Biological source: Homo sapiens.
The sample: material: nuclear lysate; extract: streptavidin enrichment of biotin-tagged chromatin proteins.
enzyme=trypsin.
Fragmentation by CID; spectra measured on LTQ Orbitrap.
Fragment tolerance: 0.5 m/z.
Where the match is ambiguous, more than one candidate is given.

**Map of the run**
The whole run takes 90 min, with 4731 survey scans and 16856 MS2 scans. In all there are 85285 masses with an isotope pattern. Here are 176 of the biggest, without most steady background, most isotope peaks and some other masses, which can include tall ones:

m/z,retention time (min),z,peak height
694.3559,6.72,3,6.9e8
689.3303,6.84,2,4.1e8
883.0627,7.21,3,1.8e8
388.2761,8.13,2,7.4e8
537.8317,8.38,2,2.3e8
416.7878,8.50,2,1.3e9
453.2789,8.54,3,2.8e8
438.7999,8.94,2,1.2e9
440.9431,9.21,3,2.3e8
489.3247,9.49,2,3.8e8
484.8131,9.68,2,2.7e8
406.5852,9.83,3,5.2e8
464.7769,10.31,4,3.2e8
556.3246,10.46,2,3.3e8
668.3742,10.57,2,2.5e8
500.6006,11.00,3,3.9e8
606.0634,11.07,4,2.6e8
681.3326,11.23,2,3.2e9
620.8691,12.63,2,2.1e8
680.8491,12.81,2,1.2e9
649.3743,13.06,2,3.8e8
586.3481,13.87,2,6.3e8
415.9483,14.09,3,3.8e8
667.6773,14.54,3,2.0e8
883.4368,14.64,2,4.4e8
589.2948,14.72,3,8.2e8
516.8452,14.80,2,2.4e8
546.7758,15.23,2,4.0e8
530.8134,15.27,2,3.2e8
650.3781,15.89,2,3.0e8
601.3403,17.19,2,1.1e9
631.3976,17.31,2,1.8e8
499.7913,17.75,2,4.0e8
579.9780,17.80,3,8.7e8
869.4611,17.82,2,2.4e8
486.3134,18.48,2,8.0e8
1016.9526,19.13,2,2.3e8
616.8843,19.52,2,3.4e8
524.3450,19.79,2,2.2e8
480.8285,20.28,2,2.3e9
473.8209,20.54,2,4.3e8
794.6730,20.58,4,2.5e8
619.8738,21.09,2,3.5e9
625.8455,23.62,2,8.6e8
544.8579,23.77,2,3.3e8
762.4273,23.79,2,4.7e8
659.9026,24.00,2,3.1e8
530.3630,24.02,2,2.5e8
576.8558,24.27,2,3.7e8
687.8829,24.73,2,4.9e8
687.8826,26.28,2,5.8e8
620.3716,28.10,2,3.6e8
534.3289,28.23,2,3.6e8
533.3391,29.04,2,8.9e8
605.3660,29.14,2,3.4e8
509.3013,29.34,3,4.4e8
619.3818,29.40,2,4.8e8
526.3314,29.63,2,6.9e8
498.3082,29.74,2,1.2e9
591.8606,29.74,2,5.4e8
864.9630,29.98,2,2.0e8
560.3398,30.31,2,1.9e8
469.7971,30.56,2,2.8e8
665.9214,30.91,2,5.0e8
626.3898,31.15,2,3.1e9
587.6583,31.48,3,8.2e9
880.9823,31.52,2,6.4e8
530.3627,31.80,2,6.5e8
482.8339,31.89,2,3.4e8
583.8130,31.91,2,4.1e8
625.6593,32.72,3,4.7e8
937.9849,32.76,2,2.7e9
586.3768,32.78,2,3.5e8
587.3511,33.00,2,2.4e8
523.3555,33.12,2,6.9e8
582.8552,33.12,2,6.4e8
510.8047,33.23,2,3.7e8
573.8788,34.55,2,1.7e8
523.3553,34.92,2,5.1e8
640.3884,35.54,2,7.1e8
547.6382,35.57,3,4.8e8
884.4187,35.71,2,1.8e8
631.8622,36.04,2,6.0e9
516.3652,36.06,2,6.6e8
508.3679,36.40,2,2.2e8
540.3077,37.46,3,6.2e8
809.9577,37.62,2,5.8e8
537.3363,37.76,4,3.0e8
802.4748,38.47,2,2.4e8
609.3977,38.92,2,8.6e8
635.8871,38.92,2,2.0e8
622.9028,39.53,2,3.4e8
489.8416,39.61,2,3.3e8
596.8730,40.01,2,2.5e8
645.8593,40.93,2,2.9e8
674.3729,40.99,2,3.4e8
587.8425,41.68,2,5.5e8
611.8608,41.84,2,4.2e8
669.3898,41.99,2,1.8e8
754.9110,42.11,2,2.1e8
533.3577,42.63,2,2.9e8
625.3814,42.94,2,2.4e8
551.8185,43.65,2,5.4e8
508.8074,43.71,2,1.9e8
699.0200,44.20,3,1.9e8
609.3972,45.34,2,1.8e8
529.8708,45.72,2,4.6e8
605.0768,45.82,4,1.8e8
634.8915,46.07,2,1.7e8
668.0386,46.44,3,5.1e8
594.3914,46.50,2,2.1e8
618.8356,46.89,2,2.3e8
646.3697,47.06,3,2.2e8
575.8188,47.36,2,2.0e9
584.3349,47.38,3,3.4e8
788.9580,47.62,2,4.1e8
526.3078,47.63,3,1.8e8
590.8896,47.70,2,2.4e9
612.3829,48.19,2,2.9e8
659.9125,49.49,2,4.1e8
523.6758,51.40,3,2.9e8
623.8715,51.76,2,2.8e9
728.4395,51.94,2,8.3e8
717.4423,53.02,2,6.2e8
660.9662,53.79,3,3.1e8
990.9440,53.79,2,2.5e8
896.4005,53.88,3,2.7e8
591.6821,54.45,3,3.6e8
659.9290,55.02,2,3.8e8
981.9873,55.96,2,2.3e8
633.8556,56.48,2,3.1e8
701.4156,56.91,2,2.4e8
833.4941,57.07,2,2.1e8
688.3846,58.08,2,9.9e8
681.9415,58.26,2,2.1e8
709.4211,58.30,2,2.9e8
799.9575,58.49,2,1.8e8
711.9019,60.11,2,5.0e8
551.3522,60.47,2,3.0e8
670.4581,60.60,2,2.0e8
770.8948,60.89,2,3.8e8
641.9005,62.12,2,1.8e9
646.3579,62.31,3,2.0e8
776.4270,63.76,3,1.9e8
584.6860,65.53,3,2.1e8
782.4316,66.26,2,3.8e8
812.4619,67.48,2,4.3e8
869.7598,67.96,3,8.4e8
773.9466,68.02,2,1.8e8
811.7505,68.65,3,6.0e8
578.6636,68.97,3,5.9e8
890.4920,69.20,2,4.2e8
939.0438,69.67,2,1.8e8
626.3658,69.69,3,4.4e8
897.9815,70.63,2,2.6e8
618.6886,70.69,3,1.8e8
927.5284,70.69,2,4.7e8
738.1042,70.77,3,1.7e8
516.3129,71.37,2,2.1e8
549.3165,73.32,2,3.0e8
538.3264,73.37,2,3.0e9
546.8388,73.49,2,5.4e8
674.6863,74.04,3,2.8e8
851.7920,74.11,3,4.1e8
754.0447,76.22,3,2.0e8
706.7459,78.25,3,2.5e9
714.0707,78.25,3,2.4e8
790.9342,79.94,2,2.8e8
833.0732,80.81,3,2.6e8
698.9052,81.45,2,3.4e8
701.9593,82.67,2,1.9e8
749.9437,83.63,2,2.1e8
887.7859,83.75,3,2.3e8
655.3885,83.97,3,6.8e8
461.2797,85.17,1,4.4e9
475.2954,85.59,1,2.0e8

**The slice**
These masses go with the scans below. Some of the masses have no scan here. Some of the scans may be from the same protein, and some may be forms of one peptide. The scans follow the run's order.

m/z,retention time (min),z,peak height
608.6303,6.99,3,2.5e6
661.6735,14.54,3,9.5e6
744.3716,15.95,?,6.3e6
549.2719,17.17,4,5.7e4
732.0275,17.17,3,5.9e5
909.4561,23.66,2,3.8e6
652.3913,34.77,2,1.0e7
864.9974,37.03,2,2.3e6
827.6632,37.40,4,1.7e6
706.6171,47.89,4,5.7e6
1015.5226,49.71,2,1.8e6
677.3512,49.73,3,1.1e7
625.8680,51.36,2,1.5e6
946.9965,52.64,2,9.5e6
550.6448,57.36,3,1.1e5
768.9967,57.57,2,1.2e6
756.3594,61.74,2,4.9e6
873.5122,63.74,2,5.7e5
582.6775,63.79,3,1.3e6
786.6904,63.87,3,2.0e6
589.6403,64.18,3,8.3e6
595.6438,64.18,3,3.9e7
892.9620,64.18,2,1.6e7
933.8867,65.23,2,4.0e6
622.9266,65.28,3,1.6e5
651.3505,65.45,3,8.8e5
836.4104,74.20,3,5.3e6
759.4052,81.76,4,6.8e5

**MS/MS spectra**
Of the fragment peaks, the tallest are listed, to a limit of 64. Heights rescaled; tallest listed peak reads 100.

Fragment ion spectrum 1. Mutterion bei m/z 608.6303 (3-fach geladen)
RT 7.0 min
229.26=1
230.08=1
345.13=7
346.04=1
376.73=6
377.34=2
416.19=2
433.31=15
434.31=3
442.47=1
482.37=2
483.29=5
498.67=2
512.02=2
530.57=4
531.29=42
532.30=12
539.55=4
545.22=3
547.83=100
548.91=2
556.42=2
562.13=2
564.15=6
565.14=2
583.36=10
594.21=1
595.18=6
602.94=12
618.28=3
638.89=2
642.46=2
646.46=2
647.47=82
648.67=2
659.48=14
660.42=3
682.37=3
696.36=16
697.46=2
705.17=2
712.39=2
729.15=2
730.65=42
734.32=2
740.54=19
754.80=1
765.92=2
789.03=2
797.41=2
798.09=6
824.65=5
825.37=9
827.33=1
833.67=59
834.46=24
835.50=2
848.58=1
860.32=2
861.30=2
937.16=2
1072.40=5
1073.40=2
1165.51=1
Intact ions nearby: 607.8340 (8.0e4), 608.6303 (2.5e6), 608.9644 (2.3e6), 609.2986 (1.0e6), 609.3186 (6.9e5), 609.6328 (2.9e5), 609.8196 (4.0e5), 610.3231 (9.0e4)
What each peak is: 345.13 b1, 433.31 y2, 531.29 b3, 532.30 b3 iso1, 547.83 b8(2+), 583.36 b9(2+), 602.94 precursor-H2O(3+), 618.28 b4, 642.46 y4-NH3, 647.47 y10(2+), 659.48 y4, 660.42 y4 iso1, 705.17 y11(2+), 730.65 y5, 740.54 y12(2+)
Peptide candidates: {"[TMT6plex]-DADSQNPDAPEGK[TMT6plex] plus a sodium ion in place of a proton (+21.982 Da), site not determined": 0.90}
Source protein: Coatomer subunit alpha (COPA, P53621)

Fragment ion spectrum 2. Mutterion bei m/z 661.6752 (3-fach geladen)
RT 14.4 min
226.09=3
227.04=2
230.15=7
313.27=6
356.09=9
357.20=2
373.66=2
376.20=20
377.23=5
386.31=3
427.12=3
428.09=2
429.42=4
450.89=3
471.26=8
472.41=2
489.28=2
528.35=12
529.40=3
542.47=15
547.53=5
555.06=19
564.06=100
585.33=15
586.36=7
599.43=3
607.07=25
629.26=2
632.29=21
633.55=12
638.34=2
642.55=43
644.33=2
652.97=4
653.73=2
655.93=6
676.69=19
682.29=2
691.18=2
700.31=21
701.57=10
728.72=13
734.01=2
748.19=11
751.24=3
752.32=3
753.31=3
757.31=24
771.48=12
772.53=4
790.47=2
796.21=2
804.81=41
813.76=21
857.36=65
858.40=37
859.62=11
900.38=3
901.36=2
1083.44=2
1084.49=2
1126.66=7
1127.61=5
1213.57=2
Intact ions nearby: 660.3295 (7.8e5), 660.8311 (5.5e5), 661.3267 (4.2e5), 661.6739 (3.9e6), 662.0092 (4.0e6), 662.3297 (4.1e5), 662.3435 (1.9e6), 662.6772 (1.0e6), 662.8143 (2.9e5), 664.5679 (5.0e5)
What each peak is: nothing assigned
Peptide candidates: no reliable match

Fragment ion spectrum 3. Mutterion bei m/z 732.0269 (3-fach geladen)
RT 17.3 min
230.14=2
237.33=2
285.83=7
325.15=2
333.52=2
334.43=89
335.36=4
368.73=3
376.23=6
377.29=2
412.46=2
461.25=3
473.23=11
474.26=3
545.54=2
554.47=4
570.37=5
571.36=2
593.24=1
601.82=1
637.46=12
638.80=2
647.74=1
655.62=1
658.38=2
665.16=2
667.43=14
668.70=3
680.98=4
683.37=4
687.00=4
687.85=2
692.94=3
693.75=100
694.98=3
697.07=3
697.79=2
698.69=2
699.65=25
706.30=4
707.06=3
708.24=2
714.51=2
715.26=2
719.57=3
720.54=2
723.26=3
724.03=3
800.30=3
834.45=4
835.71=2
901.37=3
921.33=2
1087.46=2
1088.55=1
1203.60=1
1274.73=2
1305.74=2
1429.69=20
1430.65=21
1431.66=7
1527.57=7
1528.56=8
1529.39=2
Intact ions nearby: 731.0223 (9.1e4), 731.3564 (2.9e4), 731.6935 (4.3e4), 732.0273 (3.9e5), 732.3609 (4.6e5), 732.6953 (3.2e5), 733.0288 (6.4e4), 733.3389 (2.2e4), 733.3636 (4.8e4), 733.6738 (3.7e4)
What each peak is: 237.33 y2(2+), 285.83 y3(2+), 334.43 y4(2+), 368.73 y5-H3PO4(2+), 376.23 y1, 377.29 y1 iso1, 461.25 y6(2+), 473.23 y2, 474.26 y2 iso1, 554.47 y8(2+), 570.37 y3, 571.36 y3 iso1, 637.46 b11(2+), 667.43 y4, 680.98 b12(2+), 699.65 precursor-H3PO4(3+), 715.26 b13-H3PO4(2+), 800.30 b6, 834.45 y5, 921.33 y6, 1087.46 b9, 1088.55 b9 iso1, 1429.69 b13-H3PO4, 1430.65 b13-H3PO4 iso1, 1527.57 b13, 1528.56 b13 iso1
Peptide candidates: {"[TMT6plex]-EVAEAATGEDASS[Phospho]PPPK[TMT6plex]": 0.98}
Source protein: Synaptic vesicle membrane protein VAT-1 homolog (VAT1, Q99536)

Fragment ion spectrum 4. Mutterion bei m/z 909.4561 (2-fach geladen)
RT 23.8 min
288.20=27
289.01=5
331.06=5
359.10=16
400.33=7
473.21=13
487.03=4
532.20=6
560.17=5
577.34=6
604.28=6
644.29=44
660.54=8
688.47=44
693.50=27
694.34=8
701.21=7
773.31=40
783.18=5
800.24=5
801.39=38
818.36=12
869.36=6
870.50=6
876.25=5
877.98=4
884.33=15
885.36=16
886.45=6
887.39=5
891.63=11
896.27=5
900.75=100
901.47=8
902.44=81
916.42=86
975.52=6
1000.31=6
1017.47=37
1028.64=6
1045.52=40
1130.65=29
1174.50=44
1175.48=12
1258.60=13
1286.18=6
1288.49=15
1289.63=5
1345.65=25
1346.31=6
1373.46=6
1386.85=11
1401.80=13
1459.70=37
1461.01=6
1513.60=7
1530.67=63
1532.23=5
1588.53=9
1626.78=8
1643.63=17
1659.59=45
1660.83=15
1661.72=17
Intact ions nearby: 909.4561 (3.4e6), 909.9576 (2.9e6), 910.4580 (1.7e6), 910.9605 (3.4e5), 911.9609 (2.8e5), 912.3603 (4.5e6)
What each peak is: 288.20 y2, 331.06 a1, 359.10 b1, 400.33 y3-NH3, 473.21 b2, 532.20 a3, 560.17 b3, 644.29 y5, 688.47 b4, 773.31 y6, 801.39 b5, 884.33 y7-H2O, 885.36 y7-NH3, 886.45 y7-NH3 iso1, 900.75 precursor-H2O(2+), 902.44 y7, 916.42 b6, 1017.47 y8, 1045.52 b7, 1130.65 y9, 1174.50 b8, 1175.48 b8 iso1, 1258.60 y10, 1288.49 b9, 1289.63 b9 iso1, 1345.65 y11, 1401.80 b10, 1459.70 y12, 1513.60 b11-NH3, 1530.67 b11, 1626.78 b12-NH3, 1643.63 b12
Peptide candidates: {"[TMT6plex]-ENSQLDEENLELR": 0.99}
Source protein: Girdin (CCDC88A, Q3V6T2)

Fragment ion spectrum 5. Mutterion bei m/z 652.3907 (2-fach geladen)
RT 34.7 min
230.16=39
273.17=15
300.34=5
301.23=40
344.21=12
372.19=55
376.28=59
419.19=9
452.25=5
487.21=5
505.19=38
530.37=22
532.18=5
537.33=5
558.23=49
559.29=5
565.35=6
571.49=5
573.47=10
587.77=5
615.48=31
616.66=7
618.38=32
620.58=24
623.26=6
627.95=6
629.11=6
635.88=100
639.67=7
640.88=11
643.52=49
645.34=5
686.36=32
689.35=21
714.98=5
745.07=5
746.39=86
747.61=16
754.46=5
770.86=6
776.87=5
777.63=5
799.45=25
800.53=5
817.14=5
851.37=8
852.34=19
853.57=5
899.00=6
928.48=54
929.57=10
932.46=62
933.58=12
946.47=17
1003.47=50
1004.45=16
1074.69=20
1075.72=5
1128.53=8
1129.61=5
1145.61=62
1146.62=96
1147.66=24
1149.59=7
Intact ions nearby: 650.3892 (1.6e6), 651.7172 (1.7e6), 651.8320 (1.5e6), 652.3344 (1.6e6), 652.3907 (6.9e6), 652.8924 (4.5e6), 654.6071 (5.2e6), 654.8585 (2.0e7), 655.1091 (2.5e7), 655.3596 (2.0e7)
What each peak is: 273.17 a1, 301.23 b1, 344.21 a2, 372.19 b2, 376.28 y1, 487.21 y2-H2O, 505.19 y2, 530.37 a3, 558.23 b3, 559.29 b3 iso1, 618.38 y3, 643.52 precursor-H2O(2+), 686.36 b5, 689.35 y4, 746.39 y5, 799.45 b6, 800.53 b6 iso1, 928.48 b7, 929.57 b7 iso1, 932.46 y6, 933.58 y6 iso1, 1003.47 y7, 1004.45 y7 iso1
Peptide candidates: {"[TMT6plex]-AAWGALEK[TMT6plex]": 0.99}
Source protein: Tyrosyl-DNA phosphodiesterase 1 (TDP1, Q9NUW8)

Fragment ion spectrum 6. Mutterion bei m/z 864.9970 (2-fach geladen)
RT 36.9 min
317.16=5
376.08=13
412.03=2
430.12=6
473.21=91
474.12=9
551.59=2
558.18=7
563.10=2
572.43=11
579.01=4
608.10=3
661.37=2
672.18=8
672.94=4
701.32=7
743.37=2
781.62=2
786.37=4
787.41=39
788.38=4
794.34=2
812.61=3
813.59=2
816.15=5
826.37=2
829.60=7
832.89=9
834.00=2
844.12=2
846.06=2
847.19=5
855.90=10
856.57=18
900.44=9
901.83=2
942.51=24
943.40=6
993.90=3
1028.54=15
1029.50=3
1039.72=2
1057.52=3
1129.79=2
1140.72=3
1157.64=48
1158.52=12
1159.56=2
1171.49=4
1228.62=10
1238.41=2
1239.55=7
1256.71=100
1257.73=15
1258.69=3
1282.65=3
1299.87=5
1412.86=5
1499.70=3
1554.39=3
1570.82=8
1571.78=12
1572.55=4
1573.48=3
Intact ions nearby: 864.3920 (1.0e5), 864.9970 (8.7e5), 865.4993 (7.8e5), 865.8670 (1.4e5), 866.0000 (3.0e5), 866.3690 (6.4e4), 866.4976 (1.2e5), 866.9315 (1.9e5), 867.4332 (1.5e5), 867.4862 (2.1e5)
What each peak is: 317.16 b1, 376.08 y1, 430.12 b2, 473.21 y2, 474.12 y2 iso1, 558.18 b3, 572.43 y3, 672.18 b4, 701.32 y4, 787.41 b5, 788.38 b5 iso1, 829.60 y5, 855.90 precursor-H2O(2+), 900.44 b6, 942.51 y6, 943.40 y6 iso1, 1028.54 b7, 1029.50 b7 iso1, 1039.72 y7-H2O, 1057.52 y7, 1157.64 b8, 1158.52 b8 iso1, 1171.49 y8, 1228.62 a9, 1239.55 b9-NH3, 1256.71 b9, 1257.73 b9 iso1, 1282.65 y9-NH3, 1412.86 y10
Peptide candidates: {"[TMT6plex]-SLQNDLQEVPK[TMT6plex]": 0.99}
Source protein: Spartin (SPART, Q8N0X7)

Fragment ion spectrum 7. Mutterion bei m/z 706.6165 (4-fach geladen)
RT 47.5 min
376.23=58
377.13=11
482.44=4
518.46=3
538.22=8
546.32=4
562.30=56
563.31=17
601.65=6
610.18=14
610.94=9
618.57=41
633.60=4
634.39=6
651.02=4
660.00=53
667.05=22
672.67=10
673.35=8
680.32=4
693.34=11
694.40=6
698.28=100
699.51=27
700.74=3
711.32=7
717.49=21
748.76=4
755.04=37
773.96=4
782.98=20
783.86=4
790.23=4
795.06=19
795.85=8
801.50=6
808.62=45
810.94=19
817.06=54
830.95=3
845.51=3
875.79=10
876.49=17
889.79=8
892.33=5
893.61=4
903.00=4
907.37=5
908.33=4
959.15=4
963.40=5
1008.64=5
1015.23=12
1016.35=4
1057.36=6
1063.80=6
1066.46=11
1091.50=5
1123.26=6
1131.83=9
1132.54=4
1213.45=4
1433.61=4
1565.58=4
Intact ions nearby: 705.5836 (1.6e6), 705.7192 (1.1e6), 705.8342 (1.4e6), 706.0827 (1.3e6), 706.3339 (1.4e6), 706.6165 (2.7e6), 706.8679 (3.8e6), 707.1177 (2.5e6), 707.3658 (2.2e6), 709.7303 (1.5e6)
What each peak is: 376.23 y1, 377.13 y1 iso1, 518.46 y6(2+), 562.30 y2, 563.31 y2 iso1, 618.57 b10(2+), 667.05 b11(2+), 680.32 b5-H2O, 693.34 y3, 694.40 y3 iso1, 698.28 b5, 795.06 y11(2+), 808.62 y4, 830.95 b14(2+), 845.51 y12(2+), 892.33 b7, 907.37 y5, 908.33 y5 iso1, 959.15 b16(2+), 1008.64 b17(2+), 1015.23 y15(2+), 1066.46 b18(2+), 1131.83 b19(2+)
Peptide candidates: {"[TMT6plex]-NAPSVPPQNTPQEAQQVDMWK[TMT6plex]": 0.99}
Source protein: Cleavage stimulation factor subunit 3 (CSTF3, Q12996)

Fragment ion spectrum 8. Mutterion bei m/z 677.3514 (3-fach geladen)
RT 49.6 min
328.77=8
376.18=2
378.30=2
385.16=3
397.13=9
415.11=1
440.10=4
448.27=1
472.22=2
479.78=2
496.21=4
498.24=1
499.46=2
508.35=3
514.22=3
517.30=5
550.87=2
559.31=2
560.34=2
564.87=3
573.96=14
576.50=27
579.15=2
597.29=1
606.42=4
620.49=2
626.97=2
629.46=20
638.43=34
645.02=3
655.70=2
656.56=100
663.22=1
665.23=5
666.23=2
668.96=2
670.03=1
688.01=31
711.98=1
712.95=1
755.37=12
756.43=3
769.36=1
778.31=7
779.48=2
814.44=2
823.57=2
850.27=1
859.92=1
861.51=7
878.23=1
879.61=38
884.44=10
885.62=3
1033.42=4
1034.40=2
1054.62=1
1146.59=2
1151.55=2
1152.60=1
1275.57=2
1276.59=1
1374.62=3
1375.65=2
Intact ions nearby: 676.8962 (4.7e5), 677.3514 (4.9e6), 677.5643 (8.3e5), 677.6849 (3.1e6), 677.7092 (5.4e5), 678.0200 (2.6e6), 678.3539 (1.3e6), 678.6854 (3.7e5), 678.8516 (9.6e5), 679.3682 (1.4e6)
What each peak is: 328.77 y6(2+), 385.16 y3, 508.35 b9-H2O(2+), 517.30 b9(2+), 559.31 y5, 564.87 b10-H2O(2+), 573.96 b10(2+), 576.50 y11(2+), 606.42 b4, 629.46 b11-H2O(2+), 638.43 b11(2+), 656.56 y6, 688.01 b12(2+), 755.37 y7, 756.43 y7 iso1, 778.31 b6, 779.48 b6 iso1, 814.44 b15-H2O(2+), 884.44 y8, 885.62 y8 iso1, 1033.42 b9, 1034.40 b9 iso1, 1151.55 y11, 1152.60 y11 iso1, 1275.57 b11, 1276.59 b11 iso1, 1374.62 b12, 1375.65 b12 iso1
Peptide candidates: {"[TMT6plex]-SMGTGDTPGLEVPSSPLR": 0.99}
Source protein: Zinc finger C3HC-type protein 1 (ZC3HC1, Q86WB0)

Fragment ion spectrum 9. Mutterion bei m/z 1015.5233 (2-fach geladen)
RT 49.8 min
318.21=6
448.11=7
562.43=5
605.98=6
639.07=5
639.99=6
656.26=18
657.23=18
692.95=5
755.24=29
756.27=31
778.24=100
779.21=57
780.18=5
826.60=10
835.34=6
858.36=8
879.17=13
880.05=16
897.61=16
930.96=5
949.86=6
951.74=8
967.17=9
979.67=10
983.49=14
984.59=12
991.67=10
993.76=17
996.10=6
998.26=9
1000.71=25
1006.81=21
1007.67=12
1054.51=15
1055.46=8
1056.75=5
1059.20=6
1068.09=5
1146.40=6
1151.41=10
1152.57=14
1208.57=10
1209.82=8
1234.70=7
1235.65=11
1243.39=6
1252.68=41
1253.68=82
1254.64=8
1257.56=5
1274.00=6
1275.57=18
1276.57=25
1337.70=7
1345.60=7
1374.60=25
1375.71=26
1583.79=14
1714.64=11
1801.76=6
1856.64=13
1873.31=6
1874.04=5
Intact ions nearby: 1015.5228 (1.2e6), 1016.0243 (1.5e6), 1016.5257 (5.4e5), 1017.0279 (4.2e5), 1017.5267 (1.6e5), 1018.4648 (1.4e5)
Same neutral mass as scan 8, at another charge and at about the same time. Shared peaks include scan 8's b6, b11, b12, y6, y7 and y11.
What each peak is: 448.11 b2, 656.26 y6, 755.24 y7, 778.24 b6, 779.21 b6 iso1, 1054.51 y10, 1055.46 y10 iso1, 1146.40 b10, 1151.41 y11, 1234.70 y12-H2O, 1235.65 y12-NH3, 1252.68 y12, 1257.56 b11-H2O, 1275.57 b11, 1374.60 b12, 1375.71 b12 iso1
Peptide candidates: {"[TMT6plex]-SMGTGDTPGLEVPSSPLR": 0.90}
Source protein: Zinc finger C3HC-type protein 1 (ZC3HC1, Q86WB0)

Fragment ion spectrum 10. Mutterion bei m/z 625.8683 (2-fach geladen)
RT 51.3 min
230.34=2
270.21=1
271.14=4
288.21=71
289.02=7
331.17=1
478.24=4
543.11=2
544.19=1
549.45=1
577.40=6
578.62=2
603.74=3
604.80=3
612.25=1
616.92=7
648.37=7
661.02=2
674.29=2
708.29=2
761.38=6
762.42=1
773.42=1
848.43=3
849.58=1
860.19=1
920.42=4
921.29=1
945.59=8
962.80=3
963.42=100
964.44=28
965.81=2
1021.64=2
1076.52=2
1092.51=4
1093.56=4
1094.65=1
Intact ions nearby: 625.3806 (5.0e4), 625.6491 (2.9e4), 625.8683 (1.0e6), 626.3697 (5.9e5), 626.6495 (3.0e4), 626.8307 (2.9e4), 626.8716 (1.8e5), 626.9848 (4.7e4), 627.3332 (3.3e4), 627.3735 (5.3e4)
What each peak is: 271.14 y2-NH3, 288.21 y2, 331.17 b1, 478.24 b2, 577.40 b3, 616.92 precursor-H2O(2+), 648.37 b4, 761.38 b5, 762.42 b5 iso1, 848.43 b6, 849.58 b6 iso1, 920.42 y8, 921.29 y8 iso1, 945.59 b7-H2O, 963.42 b7, 964.44 b7 iso1, 1076.52 b8
Peptide candidates: {"[TMT6plex]-TFVALSDLR": 0.99}
Source protein: Large proline-rich protein BAG6 (BAG6, P46379)

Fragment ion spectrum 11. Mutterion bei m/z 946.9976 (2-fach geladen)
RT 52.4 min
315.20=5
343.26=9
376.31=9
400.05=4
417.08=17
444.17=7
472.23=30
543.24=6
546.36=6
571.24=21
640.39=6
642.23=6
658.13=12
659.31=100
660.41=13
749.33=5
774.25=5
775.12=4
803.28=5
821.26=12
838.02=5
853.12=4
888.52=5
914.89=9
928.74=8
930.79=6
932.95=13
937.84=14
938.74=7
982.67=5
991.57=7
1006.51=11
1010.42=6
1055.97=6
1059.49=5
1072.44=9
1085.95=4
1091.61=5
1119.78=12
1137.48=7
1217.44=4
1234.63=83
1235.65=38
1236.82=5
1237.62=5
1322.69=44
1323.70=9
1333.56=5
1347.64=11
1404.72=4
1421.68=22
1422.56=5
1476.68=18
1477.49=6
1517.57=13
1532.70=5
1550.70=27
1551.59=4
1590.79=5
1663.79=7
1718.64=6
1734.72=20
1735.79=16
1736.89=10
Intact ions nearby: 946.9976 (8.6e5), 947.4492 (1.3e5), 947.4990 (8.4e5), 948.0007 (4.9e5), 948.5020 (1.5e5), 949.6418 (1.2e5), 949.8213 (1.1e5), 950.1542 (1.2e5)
What each peak is: 315.20 a1, 343.26 b1, 400.05 y3-NH3, 417.08 y3, 472.23 b2, 543.24 a3, 546.36 y4, 571.24 b3, 640.39 b4-H2O, 642.23 y5-NH3, 658.13 b4, 659.31 y5, 660.41 y5 iso1, 774.25 y6, 803.28 b5-H2O, 821.26 b5, 937.84 precursor-H2O(2+), 1006.51 b7, 1072.44 y9, 1091.61 a8, 1119.78 b8, 1234.63 b9, 1322.69 y11, 1323.70 y11 iso1, 1347.64 b10, 1404.72 y12-NH3, 1421.68 y12, 1422.56 y12 iso1, 1476.68 b11, 1477.49 b11 iso1, 1532.70 y13-H2O, 1550.70 y13, 1551.59 y13 iso1, 1590.79 b12, 1718.64 b13
Peptide candidates: {"[TMT6plex]-LEVSYQGLDIENQR": 0.99}
Source protein: Girdin (CCDC88A, Q3V6T2)

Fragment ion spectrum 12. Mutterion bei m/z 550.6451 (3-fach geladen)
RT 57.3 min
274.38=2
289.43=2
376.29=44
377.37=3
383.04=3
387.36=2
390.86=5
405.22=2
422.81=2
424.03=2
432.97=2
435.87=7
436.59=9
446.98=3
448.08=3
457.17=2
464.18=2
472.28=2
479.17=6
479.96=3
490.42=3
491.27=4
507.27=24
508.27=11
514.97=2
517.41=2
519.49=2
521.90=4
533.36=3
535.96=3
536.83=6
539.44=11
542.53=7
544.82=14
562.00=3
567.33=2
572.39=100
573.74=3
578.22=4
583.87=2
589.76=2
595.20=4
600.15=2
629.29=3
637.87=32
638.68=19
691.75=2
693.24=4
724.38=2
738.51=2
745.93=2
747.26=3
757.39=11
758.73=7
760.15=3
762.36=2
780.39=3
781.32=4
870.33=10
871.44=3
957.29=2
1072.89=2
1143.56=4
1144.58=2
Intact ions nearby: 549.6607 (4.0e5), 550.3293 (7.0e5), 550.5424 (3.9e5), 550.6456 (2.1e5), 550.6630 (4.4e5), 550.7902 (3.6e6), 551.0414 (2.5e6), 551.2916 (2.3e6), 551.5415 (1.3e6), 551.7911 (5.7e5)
What each peak is: 376.29 y1, 377.37 y1 iso1, 390.86 y5(2+), 435.87 b6(2+), 472.28 b2, 507.27 y2, 508.27 y2 iso1, 536.83 b8(2+), 544.82 precursor-H2O(3+), 572.39 b9(2+), 578.22 y3, 637.87 b10(2+), 693.24 y4, 757.39 b5, 780.39 y5, 870.33 b6, 871.44 b6 iso1, 1143.56 b9, 1144.58 b9 iso1
Peptide candidates: {"[TMT6plex]-EIGN[Deamidated]IISDAMK[TMT6plex]": 0.95}
Source protein: 60 kDa heat shock protein, mitochondrial (HSPD1, P10809)

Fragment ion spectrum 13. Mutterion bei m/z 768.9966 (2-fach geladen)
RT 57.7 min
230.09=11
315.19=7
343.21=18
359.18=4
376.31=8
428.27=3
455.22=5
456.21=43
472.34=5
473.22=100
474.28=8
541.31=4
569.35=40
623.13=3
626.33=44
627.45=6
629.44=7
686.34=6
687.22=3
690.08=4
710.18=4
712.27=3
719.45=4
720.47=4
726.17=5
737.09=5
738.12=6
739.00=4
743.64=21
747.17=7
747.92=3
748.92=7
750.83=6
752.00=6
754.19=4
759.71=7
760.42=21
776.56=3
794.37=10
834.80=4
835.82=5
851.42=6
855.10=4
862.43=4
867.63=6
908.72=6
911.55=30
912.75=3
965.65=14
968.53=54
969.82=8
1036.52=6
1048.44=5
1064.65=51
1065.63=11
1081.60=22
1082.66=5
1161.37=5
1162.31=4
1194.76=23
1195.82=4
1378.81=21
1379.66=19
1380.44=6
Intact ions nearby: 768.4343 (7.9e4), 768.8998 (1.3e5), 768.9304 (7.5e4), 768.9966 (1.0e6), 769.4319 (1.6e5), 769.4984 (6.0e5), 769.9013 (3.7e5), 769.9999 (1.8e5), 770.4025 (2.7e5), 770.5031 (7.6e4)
What each peak is: 315.19 a1, 343.21 b1, 359.18 y1-NH3, 376.31 y1, 428.27 a2, 455.22 y2-H2O, 456.21 b2, 473.22 y2, 474.28 y2 iso1, 569.35 b3, 626.33 b4, 627.45 b4 iso1, 629.44 y4, 686.34 y5, 687.22 y5 iso1, 743.64 y6, 776.56 b6-H2O, 794.37 b6, 851.42 b7, 908.72 b8, 911.55 y8, 912.75 y8 iso1, 965.65 b9, 968.53 y9, 1064.65 b10, 1065.63 b10 iso1, 1081.60 y10, 1082.66 y10 iso1, 1194.76 y11, 1195.82 y11 iso1
Peptide candidates: {"[TMT6plex]-LLLGPAGGGVPK[TMT6plex]": 0.99}
Source protein: Flt3-interacting zinc finger protein 1 (FIZ1, Q96SL8)

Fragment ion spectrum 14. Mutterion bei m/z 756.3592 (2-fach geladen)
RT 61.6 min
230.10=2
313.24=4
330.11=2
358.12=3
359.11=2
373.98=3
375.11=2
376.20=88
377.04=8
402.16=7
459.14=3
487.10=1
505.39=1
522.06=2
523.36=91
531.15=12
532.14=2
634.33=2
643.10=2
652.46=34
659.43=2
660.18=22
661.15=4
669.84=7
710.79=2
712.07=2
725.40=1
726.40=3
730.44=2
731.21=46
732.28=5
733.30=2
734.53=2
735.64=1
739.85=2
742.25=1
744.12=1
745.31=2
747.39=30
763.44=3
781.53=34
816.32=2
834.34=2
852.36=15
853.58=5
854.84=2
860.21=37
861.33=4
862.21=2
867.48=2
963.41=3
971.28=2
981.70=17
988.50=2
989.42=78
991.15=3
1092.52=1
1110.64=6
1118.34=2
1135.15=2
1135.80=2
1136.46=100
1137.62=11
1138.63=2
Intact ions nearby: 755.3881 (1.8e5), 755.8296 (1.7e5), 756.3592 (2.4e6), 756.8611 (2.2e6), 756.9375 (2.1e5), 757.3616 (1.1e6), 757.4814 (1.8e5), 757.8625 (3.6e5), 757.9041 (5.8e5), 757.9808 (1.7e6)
What each peak is: 358.12 y1-H2O, 373.98 a3, 376.20 y1, 377.04 y1 iso1, 402.16 b3, 523.36 y2, 531.15 b4, 532.14 b4 iso1, 652.46 y3, 660.18 b5, 661.15 b5 iso1, 669.84 y9(2+), 731.21 b6, 732.28 b6 iso1, 747.39 precursor-H2O(2+), 763.44 y4-H2O, 781.53 y4, 852.36 y5, 860.21 b7, 861.33 b7 iso1, 963.41 y6-H2O, 981.70 y6, 989.42 b8, 1110.64 y7, 1136.46 b9, 1137.62 b9 iso1
Peptide candidates: {"[Acetyl]-MDLEEAEEFK[TMT6plex]": 0.99}
Source protein: TATA box-binding protein-associated factor RNA polymerase I subunit B (TAF1B, Q53T94)

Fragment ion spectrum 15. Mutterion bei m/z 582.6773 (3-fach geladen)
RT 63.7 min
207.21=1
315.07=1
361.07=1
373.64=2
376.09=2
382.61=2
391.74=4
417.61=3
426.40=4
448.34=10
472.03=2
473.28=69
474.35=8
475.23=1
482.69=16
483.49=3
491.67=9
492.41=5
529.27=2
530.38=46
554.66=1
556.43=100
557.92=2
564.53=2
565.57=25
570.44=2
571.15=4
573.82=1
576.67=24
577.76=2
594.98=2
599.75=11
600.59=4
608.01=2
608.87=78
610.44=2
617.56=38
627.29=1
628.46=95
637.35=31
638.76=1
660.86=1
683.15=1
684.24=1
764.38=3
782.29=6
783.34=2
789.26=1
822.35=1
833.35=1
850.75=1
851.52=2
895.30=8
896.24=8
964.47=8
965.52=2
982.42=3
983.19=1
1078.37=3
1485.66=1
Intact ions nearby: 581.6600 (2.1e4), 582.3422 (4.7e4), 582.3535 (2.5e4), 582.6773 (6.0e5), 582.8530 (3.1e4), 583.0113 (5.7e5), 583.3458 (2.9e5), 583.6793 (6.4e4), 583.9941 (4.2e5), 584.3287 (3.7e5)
What each peak is: 376.09 y1, 382.61 y5(2+), 391.74 b5(2+), 426.40 y6(2+), 448.34 b6(2+), 473.28 y2, 474.35 y2 iso1, 482.69 y7(2+) or b7-H2O(2+), 491.67 b7(2+), 530.38 y3, 556.43 b8-H2O(2+), 565.57 b8(2+), 576.67 precursor-H2O(3+), 599.75 b9-H2O(2+), 608.87 b9(2+), 617.56 y4, 628.46 b10-H2O(2+), 637.35 b10(2+), 782.29 b5, 783.34 b5 iso1, 851.52 y6, 895.30 b6, 982.42 b7
Peptide candidates: {"[TMT6plex]-EPNLVISFSGPK[TMT6plex]": 0.99}
Source protein: Autophagy-related protein 2 homolog B (ATG2B, Q96BY7)

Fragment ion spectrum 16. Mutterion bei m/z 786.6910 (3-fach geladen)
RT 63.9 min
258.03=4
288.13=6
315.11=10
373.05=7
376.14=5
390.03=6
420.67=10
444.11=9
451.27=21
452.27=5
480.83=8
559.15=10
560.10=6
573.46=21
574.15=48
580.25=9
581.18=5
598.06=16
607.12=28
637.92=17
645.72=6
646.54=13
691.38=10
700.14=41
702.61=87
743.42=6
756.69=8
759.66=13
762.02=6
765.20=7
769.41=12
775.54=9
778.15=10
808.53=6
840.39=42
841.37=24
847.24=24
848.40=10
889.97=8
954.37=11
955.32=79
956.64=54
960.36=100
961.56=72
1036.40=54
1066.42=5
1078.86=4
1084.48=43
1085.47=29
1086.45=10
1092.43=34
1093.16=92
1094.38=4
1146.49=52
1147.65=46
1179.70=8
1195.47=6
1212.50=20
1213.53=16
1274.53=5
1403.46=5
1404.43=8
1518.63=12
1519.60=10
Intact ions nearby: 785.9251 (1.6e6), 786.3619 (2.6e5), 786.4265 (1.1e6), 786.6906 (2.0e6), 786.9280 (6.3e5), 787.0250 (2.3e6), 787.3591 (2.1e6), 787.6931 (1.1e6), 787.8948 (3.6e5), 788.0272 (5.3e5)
What each peak is: 288.13 y2, 420.67 y6(2+), 451.27 y3, 452.27 y3 iso1, 480.83 b6(2+), 580.25 y4, 607.12 y9(2+), 637.92 b8(2+), 700.14 y10(2+), 702.61 b9(2+), 743.42 y5, 756.69 y11(2+), 759.66 b10(2+), 808.53 b11(2+), 840.39 y6, 841.37 y6 iso1, 847.24 b5, 848.40 b5 iso1, 889.97 b12(2+), 954.37 b13(2+), 955.32 y7, 960.36 b6, 961.56 b6 iso1, 1036.40 b14(2+), 1066.42 y8-H2O, 1084.48 y8, 1085.47 y8 iso1, 1092.43 b15(2+), 1146.49 b7, 1147.65 b7 iso1, 1195.47 y9-NH3, 1212.50 y9, 1213.53 y9 iso1, 1274.53 b8, 1403.46 b9, 1518.63 b10, 1519.60 b10 iso1
Peptide candidates: {"[TMT6plex]-DEDEELWQEDPYEYIR": 0.99}
Source protein: Importin-8 (IPO8, O15397)

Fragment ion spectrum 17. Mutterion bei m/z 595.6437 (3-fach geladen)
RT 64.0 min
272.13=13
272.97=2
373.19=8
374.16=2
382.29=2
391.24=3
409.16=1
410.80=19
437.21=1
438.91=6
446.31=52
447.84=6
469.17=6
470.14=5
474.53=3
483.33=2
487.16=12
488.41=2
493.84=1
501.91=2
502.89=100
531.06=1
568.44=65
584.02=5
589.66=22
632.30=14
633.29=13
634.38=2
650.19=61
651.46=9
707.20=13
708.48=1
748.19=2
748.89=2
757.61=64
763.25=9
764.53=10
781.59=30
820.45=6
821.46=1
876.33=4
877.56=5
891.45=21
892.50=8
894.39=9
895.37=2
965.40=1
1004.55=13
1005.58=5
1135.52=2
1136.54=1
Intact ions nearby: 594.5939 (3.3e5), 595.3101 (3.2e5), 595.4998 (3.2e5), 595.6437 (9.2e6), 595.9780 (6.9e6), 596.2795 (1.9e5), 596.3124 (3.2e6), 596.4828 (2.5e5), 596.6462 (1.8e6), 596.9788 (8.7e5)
What each peak is: 272.13 y2, 373.19 y3, 391.24 y6(2+), 410.80 b6(2+), 438.91 y7-H2O(2+), 446.31 b7(2+), 447.84 y7(2+), 469.17 y4-H2O, 487.16 y4, 502.89 b8(2+), 568.44 b9(2+), 589.66 precursor-H2O(3+), 632.30 y5-H2O, 650.19 y5 or b10(2+), 707.20 b5 or b11(2+), 757.61 b12(2+), 763.25 y6-H2O, 781.59 y6, 820.45 b6, 821.46 b6 iso1, 876.33 y7-H2O, 891.45 b7, 892.50 b7 iso1, 894.39 y7, 895.37 y7 iso1, 1004.55 b8, 1005.58 b8 iso1, 1135.52 b9, 1136.54 b9 iso1
Peptide candidates: {"[TMT6plex]-GSFGELALMYNTPR": 0.99}
Source protein: cAMP-dependent protein kinase type II-beta regulatory subunit (PRKAR2B, P31323) (or a close relative)

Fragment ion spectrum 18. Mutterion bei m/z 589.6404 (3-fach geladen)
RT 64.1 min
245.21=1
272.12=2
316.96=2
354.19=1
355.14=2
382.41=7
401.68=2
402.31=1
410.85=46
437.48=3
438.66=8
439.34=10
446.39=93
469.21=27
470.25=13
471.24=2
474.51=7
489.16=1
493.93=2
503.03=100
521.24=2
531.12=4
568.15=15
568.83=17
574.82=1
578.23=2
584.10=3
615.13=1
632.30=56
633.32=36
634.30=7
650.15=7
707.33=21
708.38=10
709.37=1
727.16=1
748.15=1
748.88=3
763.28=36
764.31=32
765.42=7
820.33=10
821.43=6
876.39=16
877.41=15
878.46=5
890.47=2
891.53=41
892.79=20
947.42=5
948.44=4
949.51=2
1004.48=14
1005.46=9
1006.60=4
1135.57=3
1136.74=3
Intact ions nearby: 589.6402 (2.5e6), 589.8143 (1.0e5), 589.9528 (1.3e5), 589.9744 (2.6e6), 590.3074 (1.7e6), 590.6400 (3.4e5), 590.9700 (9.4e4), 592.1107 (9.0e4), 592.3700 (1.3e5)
Relative to scan 17, this peptide measures about 18.01 Da lighter. Recurring here: scan 17's b6, b6(2+), b7, b7(2+), b8, b8(2+), b9 and b9(2+). Moved by the same mass, divided by the ion's charge: scan 17's y4 to 469.21, y6 to 763.28, y6(2+) to 382.41, y7 to 876.39, y7(2+) to 438.66.
What each peak is: 382.41 y6(2+), 410.85 b6(2+), 438.66 y7(2+), 446.39 b7(2+), 469.21 y4, 474.51 y8(2+), 503.03 b8(2+), 521.24 b3, 568.15 b9(2+), 578.23 b4, 632.30 y5, 707.33 b5, 708.38 b5 iso1, 763.28 y6, 820.33 b6, 821.43 b6 iso1, 876.39 y7, 891.53 b7, 947.42 y8, 1004.48 b8, 1005.46 b8 iso1, 1135.57 b9
Peptide candidates: {"[TMT6plex]-GSFGELALMYNT[Dehydrated]PR": 0.90}
Source protein: cAMP-dependent protein kinase type II-beta regulatory subunit (PRKAR2B, P31323) (or a close relative)

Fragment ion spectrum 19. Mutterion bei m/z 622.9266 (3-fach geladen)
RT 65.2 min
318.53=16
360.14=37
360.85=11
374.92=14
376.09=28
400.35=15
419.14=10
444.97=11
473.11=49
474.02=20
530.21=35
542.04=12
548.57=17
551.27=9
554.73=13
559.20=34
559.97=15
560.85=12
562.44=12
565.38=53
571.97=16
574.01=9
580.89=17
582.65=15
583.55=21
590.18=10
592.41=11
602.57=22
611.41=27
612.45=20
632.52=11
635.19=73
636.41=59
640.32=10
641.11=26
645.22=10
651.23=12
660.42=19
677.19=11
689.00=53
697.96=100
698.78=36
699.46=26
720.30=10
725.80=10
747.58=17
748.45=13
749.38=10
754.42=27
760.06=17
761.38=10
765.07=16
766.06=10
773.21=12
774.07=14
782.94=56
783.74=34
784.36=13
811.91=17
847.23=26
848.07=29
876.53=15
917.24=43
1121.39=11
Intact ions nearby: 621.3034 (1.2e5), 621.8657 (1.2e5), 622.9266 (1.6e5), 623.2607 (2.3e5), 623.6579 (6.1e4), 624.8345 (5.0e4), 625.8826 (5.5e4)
What each peak is: 360.14 b3, 419.14 y3, 473.11 b4, 474.02 b4 iso1, 582.65 y10(2+), 635.19 y5, 640.32 y11(2+), 660.42 b12(2+), 697.96 y12(2+), 754.42 y13(2+), 760.06 b7, 782.94 y14(2+), 847.23 y15(2+) or b15(2+)
Peptide candidates: {"[Acetyl]-MEGLDDGPDFLSEEDR": 0.99}
Source protein: Sorting nexin-6 (SNX6, Q9UNH7)

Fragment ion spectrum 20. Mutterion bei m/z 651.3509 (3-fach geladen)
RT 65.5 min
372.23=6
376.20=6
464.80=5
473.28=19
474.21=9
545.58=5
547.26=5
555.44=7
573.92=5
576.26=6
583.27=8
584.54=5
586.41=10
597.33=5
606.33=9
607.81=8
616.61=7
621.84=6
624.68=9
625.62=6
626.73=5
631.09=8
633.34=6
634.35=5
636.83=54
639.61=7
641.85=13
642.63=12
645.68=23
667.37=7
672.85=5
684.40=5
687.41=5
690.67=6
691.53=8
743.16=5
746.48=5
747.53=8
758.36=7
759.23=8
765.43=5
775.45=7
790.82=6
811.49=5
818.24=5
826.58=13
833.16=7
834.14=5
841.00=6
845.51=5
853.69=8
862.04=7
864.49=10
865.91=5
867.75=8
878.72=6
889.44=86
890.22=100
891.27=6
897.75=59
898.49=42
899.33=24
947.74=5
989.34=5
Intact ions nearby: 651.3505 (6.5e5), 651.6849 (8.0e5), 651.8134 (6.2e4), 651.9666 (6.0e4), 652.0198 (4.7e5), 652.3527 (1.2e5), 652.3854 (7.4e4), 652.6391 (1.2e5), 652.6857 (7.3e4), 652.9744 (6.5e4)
What each peak is: 372.23 b2, 473.28 b3, 586.41 b4 or b11(2+), 645.68 precursor-H2O(3+), 687.41 b5, 758.36 b6, 826.58 y16(2+), 889.44 b16(2+)
Peptide candidates: {"[TMT6plex]-AATITATSPGALWGLDR with a sodium ion in place of a proton (+21.982 Da) (unlocalised)": 0.40}
Source protein: cAMP-dependent protein kinase type II-beta regulatory subunit (PRKAR2B, P31323), if the peptide is right

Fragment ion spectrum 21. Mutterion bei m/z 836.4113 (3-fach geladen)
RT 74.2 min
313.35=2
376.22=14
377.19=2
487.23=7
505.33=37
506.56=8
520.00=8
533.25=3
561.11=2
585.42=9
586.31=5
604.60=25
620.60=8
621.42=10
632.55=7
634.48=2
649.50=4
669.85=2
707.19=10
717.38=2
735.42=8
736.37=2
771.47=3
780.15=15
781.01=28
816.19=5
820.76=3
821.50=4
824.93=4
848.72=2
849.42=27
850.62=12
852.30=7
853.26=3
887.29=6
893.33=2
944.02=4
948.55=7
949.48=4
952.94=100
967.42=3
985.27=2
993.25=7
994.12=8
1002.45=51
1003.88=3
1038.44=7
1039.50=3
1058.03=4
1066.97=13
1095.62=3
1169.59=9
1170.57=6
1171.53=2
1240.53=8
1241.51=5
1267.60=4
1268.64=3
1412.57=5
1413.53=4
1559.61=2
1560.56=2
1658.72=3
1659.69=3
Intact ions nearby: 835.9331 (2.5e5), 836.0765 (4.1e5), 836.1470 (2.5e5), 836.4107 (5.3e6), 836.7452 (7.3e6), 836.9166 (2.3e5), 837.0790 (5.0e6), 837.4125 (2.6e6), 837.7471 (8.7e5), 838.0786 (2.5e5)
What each peak is: 376.22 y1, 377.19 y1 iso1, 487.23 y2-H2O, 505.33 y2, 533.25 b3, 585.42 b9(2+), 649.50 b11(2+), 707.19 b12(2+), 735.42 y4, 736.37 y4 iso1, 780.15 b13(2+), 849.42 y5, 852.30 b6, 853.26 b6 iso1, 948.55 y6, 967.42 b7, 1002.45 b17(2+), 1038.44 b8, 1039.50 b8 iso1, 1066.97 b18(2+), 1095.62 y7, 1169.59 b9, 1170.57 b9 iso1, 1240.53 b10, 1241.51 b10 iso1, 1267.60 y9, 1268.64 y9 iso1, 1412.57 b12, 1413.53 b12 iso1, 1559.61 b13, 1560.56 b13 iso1, 1658.72 b14, 1659.69 b14 iso1
Peptide candidates: {"[TMT6plex]-SSEVGYDAMAGDFVNMVEK[TMT6plex]": 0.99}
Source protein: 60 kDa heat shock protein, mitochondrial (HSPD1, P10809)

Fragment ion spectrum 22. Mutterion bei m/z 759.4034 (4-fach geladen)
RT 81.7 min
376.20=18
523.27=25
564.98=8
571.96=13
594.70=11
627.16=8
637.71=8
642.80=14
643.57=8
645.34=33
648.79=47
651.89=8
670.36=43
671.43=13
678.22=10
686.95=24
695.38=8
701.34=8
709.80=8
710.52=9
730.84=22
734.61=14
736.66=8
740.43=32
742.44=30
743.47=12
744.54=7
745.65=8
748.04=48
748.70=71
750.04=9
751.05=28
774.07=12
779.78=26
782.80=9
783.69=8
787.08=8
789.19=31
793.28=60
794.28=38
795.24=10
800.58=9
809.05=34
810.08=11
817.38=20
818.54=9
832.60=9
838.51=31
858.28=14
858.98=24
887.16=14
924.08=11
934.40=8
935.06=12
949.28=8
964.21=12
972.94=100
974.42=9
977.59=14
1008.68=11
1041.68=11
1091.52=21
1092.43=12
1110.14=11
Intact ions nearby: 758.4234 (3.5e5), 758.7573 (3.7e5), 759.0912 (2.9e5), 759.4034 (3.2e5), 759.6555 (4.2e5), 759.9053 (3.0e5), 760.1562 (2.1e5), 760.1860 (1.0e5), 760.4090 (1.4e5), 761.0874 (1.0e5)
What each peak is: 376.20 y1, 523.27 y2, 648.79 y14(3+), 670.36 y3, 671.43 y3 iso1, 695.38 y9(2+), 709.80 b11(2+), 748.04 y17(3+), 789.19 b19(3+), 793.28 b5, 794.28 b5 iso1, 809.05 y11(2+), 817.38 y4, 818.54 y4 iso1, 924.08 y13(2+), 972.94 y14(2+), 977.59 b7, 1091.52 b8, 1092.43 b8 iso1
Peptide candidates: {"[TMT6plex]-AYTIDPSNPMVLNHLANHFFFK[TMT6plex]": 0.99}
Source protein: RNA polymerase-associated protein CTR9 homolog (CTR9, Q6PD62)

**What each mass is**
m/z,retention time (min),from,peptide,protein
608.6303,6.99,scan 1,[TMT6plex]-DADSQNPDAPEGK[TMT6plex] + a sodium ion in place of a proton (+21.982 Da) (site open),COPA
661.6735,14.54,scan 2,not assigned,-
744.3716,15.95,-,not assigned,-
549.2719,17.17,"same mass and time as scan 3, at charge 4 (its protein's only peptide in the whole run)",[TMT6plex]-EVAEAATGEDASS[Phospho]PPPK[TMT6plex],VAT1 (rests on one peptide)
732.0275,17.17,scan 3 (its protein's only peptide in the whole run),[TMT6plex]-EVAEAATGEDASS[Phospho]PPPK[TMT6plex],VAT1 (rests on one peptide)
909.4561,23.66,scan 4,[TMT6plex]-ENSQLDEENLELR,CCDC88A
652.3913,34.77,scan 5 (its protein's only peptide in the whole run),[TMT6plex]-AAWGALEK[TMT6plex],TDP1 (rests on one peptide)
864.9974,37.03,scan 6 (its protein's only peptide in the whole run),[TMT6plex]-SLQNDLQEVPK[TMT6plex],SPART (rests on one peptide)
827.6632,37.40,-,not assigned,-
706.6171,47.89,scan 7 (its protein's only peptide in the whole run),[TMT6plex]-NAPSVPPQNTPQEAQQVDMWK[TMT6plex],CSTF3 (rests on one peptide)
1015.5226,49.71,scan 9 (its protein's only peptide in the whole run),[TMT6plex]-SMGTGDTPGLEVPSSPLR,ZC3HC1 (rests on one peptide)
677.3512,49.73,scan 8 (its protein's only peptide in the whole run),[TMT6plex]-SMGTGDTPGLEVPSSPLR,ZC3HC1 (rests on one peptide)
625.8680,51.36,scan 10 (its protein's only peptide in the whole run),[TMT6plex]-TFVALSDLR,BAG6 (rests on one peptide)
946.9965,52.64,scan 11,[TMT6plex]-LEVSYQGLDIENQR,CCDC88A
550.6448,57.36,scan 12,[TMT6plex]-EIGN[Deamidated]IISDAMK[TMT6plex],HSPD1
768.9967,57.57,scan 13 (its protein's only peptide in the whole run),[TMT6plex]-LLLGPAGGGVPK[TMT6plex],FIZ1 (rests on one peptide)
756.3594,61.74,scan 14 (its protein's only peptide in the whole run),[Acetyl]-MDLEEAEEFK[TMT6plex],TAF1B (rests on one peptide)
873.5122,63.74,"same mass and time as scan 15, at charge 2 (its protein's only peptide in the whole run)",[TMT6plex]-EPNLVISFSGPK[TMT6plex],ATG2B (rests on one peptide)
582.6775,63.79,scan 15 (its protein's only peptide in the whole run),[TMT6plex]-EPNLVISFSGPK[TMT6plex],ATG2B (rests on one peptide)
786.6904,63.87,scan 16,[TMT6plex]-DEDEELWQEDPYEYIR,IPO8
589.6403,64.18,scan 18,[TMT6plex]-GSFGELALMYNT[Dehydrated]PR,PRKAR2B (or a close relative)
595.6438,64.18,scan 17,[TMT6plex]-GSFGELALMYNTPR,PRKAR2B (or a close relative)
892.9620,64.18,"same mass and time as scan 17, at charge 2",[TMT6plex]-GSFGELALMYNTPR,PRKAR2B (or a close relative)
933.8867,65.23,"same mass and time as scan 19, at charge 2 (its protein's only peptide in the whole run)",[Acetyl]-MEGLDDGPDFLSEEDR,SNX6 (rests on one peptide)
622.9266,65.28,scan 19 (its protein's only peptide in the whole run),[Acetyl]-MEGLDDGPDFLSEEDR,SNX6 (rests on one peptide)
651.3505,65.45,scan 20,[TMT6plex]-AATITATSPGALWGLDR with a sodium ion in place of a proton (+21.982 Da) (unlocalised) (only a guess),"PRKAR2B, if the peptide is right"
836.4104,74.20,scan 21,[TMT6plex]-SSEVGYDAMAGDFVNMVEK[TMT6plex],HSPD1
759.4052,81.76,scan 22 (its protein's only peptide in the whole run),[TMT6plex]-AYTIDPSNPMVLNHLANHFFFK[TMT6plex],CTR9 (rests on one peptide)

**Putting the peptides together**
- Scans 4 and 11: 2 peptides of Girdin (CCDC88A, Q3V6T2). These scans cover residues 695-707 and 754-767 of its 1871 residues.
- Scans 12 and 21: 2 peptides of 60 kDa heat shock protein, mitochondrial (HSPD1, P10809). These scans cover residues 181-191 and 498-516 of its 573 residues.